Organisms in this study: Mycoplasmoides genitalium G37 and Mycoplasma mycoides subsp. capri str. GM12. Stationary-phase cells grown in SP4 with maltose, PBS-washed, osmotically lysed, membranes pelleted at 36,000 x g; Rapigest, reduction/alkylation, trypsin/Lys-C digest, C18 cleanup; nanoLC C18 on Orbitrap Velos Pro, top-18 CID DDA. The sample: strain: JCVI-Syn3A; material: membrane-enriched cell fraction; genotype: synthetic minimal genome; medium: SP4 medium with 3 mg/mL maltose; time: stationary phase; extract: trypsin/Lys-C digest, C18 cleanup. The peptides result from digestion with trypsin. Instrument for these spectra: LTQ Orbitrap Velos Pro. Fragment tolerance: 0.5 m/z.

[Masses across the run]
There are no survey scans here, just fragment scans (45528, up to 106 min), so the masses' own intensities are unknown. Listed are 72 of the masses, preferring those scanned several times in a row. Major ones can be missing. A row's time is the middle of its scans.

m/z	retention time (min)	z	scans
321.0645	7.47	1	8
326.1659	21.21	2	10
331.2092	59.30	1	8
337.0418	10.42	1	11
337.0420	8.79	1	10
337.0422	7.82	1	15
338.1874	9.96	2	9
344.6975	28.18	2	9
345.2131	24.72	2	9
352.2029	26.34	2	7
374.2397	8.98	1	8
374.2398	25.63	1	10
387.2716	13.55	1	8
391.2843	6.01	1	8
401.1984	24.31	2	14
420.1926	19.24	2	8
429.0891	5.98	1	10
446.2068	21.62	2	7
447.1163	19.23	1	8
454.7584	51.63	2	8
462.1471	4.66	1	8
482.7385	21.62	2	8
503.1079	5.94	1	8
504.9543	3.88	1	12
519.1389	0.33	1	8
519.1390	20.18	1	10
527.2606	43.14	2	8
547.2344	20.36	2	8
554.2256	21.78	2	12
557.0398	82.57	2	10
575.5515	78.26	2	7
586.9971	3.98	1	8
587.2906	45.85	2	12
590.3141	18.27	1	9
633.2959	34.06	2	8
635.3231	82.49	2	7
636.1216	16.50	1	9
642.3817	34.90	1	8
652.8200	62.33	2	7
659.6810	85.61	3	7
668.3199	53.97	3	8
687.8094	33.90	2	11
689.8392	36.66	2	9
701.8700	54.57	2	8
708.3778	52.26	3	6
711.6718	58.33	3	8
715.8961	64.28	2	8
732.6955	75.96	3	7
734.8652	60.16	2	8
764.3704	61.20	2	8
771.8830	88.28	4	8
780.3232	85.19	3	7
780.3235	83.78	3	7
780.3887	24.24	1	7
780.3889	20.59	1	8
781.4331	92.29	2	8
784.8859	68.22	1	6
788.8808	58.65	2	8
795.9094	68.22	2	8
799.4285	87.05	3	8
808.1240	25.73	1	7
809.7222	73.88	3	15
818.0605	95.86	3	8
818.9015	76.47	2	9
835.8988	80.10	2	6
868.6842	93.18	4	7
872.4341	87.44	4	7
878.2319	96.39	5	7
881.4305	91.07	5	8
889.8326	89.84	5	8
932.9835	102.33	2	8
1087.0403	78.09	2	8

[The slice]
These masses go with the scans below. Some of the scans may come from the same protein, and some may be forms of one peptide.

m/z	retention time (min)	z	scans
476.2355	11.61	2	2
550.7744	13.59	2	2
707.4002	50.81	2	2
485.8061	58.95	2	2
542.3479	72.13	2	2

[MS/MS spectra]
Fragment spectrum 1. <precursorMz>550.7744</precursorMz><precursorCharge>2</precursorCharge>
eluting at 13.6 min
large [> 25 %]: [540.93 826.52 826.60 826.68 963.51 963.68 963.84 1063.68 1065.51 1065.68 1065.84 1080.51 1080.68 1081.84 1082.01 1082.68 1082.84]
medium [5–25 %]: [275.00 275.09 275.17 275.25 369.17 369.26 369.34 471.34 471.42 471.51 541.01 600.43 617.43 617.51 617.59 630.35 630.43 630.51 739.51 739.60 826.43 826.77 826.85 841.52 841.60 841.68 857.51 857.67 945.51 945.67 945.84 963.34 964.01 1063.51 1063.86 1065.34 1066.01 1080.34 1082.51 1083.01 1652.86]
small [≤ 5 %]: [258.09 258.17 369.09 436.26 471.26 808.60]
What each peak is:
m/z 471.42: y5
m/z 739.60: y7
m/z 826.60: y8
m/z 963.68: y9
m/z 275.17: b2
m/z 630.43: b5
m/z 841.68: b8
m/z 808.60: y8-H2O
m/z 945.67: y9-H2O
Match: HHSMHPGGLK - 0.55 / something else - 0.45
Source protein: Large ribosomal subunit protein uL13 (rplM, Q6MSQ6, Mycoplasma mycoides), if the peptide is right

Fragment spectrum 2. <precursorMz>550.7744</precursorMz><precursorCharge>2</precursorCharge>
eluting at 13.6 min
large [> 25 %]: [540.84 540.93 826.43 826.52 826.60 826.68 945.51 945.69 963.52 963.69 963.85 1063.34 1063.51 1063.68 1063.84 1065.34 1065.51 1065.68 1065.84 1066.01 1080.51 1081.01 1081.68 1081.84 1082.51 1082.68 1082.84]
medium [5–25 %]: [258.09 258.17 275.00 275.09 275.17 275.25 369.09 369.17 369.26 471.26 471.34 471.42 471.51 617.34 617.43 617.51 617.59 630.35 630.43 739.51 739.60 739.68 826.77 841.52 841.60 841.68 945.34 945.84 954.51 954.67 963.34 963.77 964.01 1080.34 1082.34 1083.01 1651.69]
What each peak is:
m/z 471.42: y5
m/z 739.51: y7
m/z 826.60: y8
m/z 963.69: y9
m/z 275.17: b2
m/z 630.43: b5
m/z 841.52: b8
m/z 954.67: b9
m/z 945.69: y9-H2O
m/z 258.17: b2-NH3
Match: HHSMHPGGLK - 0.85 / something else - 0.15
Source protein: Large ribosomal subunit protein uL13 (rplM, Q6MSQ6, Mycoplasma mycoides)

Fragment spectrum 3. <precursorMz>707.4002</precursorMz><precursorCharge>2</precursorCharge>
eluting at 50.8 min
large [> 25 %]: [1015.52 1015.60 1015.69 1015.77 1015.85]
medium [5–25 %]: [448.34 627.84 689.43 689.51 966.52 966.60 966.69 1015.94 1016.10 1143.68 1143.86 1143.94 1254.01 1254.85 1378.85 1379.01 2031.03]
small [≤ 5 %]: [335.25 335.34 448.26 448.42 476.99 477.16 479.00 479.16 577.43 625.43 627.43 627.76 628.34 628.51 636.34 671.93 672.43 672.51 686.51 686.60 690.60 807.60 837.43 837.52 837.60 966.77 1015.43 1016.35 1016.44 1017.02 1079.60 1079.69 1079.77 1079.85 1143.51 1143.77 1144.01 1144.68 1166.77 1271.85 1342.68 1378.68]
What each peak is:
m/z 335.25: y3
m/z 448.34: y4
m/z 577.43: y5
m/z 1015.69: y9
m/z 1143.86: y10
m/z 1271.85: y11
m/z 1342.68: y12
m/z 671.93: y12^2
m/z 625.43: b6
m/z 837.60: b8
m/z 966.60: b9
m/z 1079.77: b10
m/z 1166.77: b11
m/z 672.51: y6-H2O
m/z 1254.85: y11-NH3
m/z 627.84: y11-H2O^2 or y11-NH3^2
Match: AAQKPEVLEISTK - 0.99
Source protein: Large ribosomal subunit protein uL13 (rplM, Q6MSQ6, Mycoplasma mycoides)

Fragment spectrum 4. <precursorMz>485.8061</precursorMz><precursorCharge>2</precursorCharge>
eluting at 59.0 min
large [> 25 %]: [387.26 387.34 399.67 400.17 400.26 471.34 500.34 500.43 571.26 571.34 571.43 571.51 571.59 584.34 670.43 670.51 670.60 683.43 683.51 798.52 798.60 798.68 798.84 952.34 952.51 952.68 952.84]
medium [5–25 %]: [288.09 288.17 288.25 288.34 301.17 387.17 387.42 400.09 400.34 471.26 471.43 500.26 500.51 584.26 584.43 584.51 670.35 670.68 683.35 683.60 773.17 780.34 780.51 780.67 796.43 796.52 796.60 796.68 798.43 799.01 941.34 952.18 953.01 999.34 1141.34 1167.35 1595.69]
What each peak is:
m/z 288.17: y2
m/z 387.26: y3
m/z 500.34: y4
m/z 571.43: y5
m/z 670.51: y6
m/z 798.52: y7
m/z 301.17: b3
m/z 400.17: b4
m/z 471.34: b5
m/z 584.34: b6
m/z 683.51: b7
m/z 796.60: b8
Match: ATQVALVLR - 0.99
Source protein: Large ribosomal subunit protein uL13 (rplM, Q6MSQ6, Mycoplasma mycoides)

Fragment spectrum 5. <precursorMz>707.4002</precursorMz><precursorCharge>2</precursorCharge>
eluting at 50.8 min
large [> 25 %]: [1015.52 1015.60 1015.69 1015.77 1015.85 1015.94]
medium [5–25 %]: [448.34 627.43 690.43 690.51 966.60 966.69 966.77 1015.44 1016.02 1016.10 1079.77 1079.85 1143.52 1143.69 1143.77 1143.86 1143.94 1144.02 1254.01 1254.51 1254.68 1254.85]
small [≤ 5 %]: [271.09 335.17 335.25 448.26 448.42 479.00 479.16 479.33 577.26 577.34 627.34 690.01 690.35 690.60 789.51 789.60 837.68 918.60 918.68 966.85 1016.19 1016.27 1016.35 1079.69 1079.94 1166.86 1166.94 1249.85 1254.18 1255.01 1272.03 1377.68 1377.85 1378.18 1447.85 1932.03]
Same precursor as scan 3 and at about the same time. The peaks in common include that scan's b10, b11, y3, y4, y5, y9, y10 and y11.
What each peak is:
m/z 335.17: y3
m/z 448.34: y4
m/z 577.34: y5
m/z 690.51: y6
m/z 789.60: y7
m/z 918.68: y8
m/z 1015.69: y9
m/z 1143.86: y10
m/z 1272.03: y11
m/z 837.68: b8
m/z 966.69: b9
m/z 1079.85: b10
m/z 1166.94: b11
m/z 1254.01: y11-H2O
m/z 1254.85: y11-NH3
m/z 479.33: b5-NH3
m/z 1249.85: b12-H2O
Match: AAQKPEVLEISTK - 0.99
Source protein: Large ribosomal subunit protein uL13 (rplM, Q6MSQ6, Mycoplasma mycoides)

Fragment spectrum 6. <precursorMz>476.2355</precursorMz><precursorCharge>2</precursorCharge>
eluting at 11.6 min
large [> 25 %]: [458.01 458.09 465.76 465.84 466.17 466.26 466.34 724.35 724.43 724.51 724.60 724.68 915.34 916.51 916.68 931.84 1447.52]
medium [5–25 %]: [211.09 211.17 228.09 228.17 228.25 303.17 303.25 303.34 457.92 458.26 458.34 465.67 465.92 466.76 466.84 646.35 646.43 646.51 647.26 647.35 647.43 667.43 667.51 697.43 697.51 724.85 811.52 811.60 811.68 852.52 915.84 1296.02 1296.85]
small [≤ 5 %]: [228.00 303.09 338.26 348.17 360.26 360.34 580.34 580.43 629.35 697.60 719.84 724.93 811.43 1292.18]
What each peak is:
m/z 338.26: y2
m/z 466.26: y3
m/z 580.34: y4
m/z 667.43: y5
m/z 724.51: y6
m/z 852.52: y7
m/z 228.17: b2
m/z 211.09: b2-NH3
m/z 458.26: a5
Match: VQGSNQYR - 0.90
Source protein: Large ribosomal subunit protein uL13 (rplM, Q6MSQ6, Mycoplasma mycoides)

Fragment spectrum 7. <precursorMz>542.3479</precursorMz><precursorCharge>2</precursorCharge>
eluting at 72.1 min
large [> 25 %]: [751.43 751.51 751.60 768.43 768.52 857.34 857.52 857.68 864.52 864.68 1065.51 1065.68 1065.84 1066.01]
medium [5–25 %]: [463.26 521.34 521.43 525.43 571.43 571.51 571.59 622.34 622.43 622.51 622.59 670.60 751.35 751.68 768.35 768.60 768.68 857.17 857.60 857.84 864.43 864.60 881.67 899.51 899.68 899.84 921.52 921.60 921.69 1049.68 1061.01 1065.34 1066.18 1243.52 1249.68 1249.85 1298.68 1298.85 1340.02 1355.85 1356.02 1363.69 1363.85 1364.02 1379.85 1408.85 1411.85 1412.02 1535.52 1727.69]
What each peak is:
m/z 571.51: y5
m/z 670.60: y6
m/z 899.68: y8
Match: LATQVALVLR - 0.90
Source protein: Large ribosomal subunit protein uL13 (rplM, Q6MSQ6, Mycoplasma mycoides)

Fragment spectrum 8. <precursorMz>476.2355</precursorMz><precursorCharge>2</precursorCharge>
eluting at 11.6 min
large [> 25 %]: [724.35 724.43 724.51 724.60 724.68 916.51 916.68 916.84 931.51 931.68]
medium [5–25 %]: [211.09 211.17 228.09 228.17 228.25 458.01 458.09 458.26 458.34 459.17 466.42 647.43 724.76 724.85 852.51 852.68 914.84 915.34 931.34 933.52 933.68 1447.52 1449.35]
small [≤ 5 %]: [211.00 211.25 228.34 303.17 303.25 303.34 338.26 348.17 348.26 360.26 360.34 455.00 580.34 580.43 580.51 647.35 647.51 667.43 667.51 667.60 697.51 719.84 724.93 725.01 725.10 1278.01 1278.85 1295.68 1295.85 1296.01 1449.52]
The same precursor as scan 6 and at about the same time. The peaks in common include scan 6's b2, y2, y3, y4, y5, y6 and y7.
What each peak is:
m/z 338.26: y2
m/z 466.42: y3
m/z 580.43: y4
m/z 667.51: y5
m/z 724.51: y6
m/z 852.68: y7
m/z 228.17: b2
m/z 211.17: b2-NH3
m/z 458.34: a5
Match: VQGSNQYR - 0.90
Source protein: Large ribosomal subunit protein uL13 (rplM, Q6MSQ6, Mycoplasma mycoides)

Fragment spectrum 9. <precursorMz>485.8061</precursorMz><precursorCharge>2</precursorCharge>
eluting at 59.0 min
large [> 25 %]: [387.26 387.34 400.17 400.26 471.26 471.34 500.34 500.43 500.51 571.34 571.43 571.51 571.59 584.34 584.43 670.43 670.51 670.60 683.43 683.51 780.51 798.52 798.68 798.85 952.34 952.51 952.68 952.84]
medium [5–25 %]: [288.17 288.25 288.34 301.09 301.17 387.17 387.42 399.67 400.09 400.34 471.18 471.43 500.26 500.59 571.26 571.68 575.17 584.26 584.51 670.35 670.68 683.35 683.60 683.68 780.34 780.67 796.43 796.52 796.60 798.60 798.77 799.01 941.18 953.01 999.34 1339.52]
Same precursor as scan 4 and at about the same time. The peaks in common include scan 4's b7, b8, y2, y3, y4, y5, y6 and y7.
What each peak is:
m/z 288.25: y2
m/z 387.26: y3
m/z 500.43: y4
m/z 571.43: y5
m/z 670.51: y6
m/z 798.52: y7
m/z 301.17: b3
m/z 400.17: b4
m/z 471.34: b5
m/z 584.34: b6
m/z 683.51: b7
m/z 796.52: b8
m/z 780.51: y7-H2O
Match: ATQVALVLR - 0.99
Source protein: Large ribosomal subunit protein uL13 (rplM, Q6MSQ6, Mycoplasma mycoides)

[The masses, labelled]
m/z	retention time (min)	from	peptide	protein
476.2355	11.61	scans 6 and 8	VQGSNQYR	rplM
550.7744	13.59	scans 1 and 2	HHSMHPGGLK	rplM
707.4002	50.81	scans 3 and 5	AAQKPEVLEISTK	rplM
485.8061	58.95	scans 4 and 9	ATQVALVLR	rplM
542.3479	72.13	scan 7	LATQVALVLR	rplM

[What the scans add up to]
- Scans 2, 3, 4, 5, 6, 7, 8 and 9: 5 peptides of Large ribosomal subunit protein uL13 (rplM, Q6MSQ6, Mycoplasma mycoides). These scans cover residues 29-38, 77-86, 114-121 and 134-146 of its 151 residues. Scan 1 may belong here too.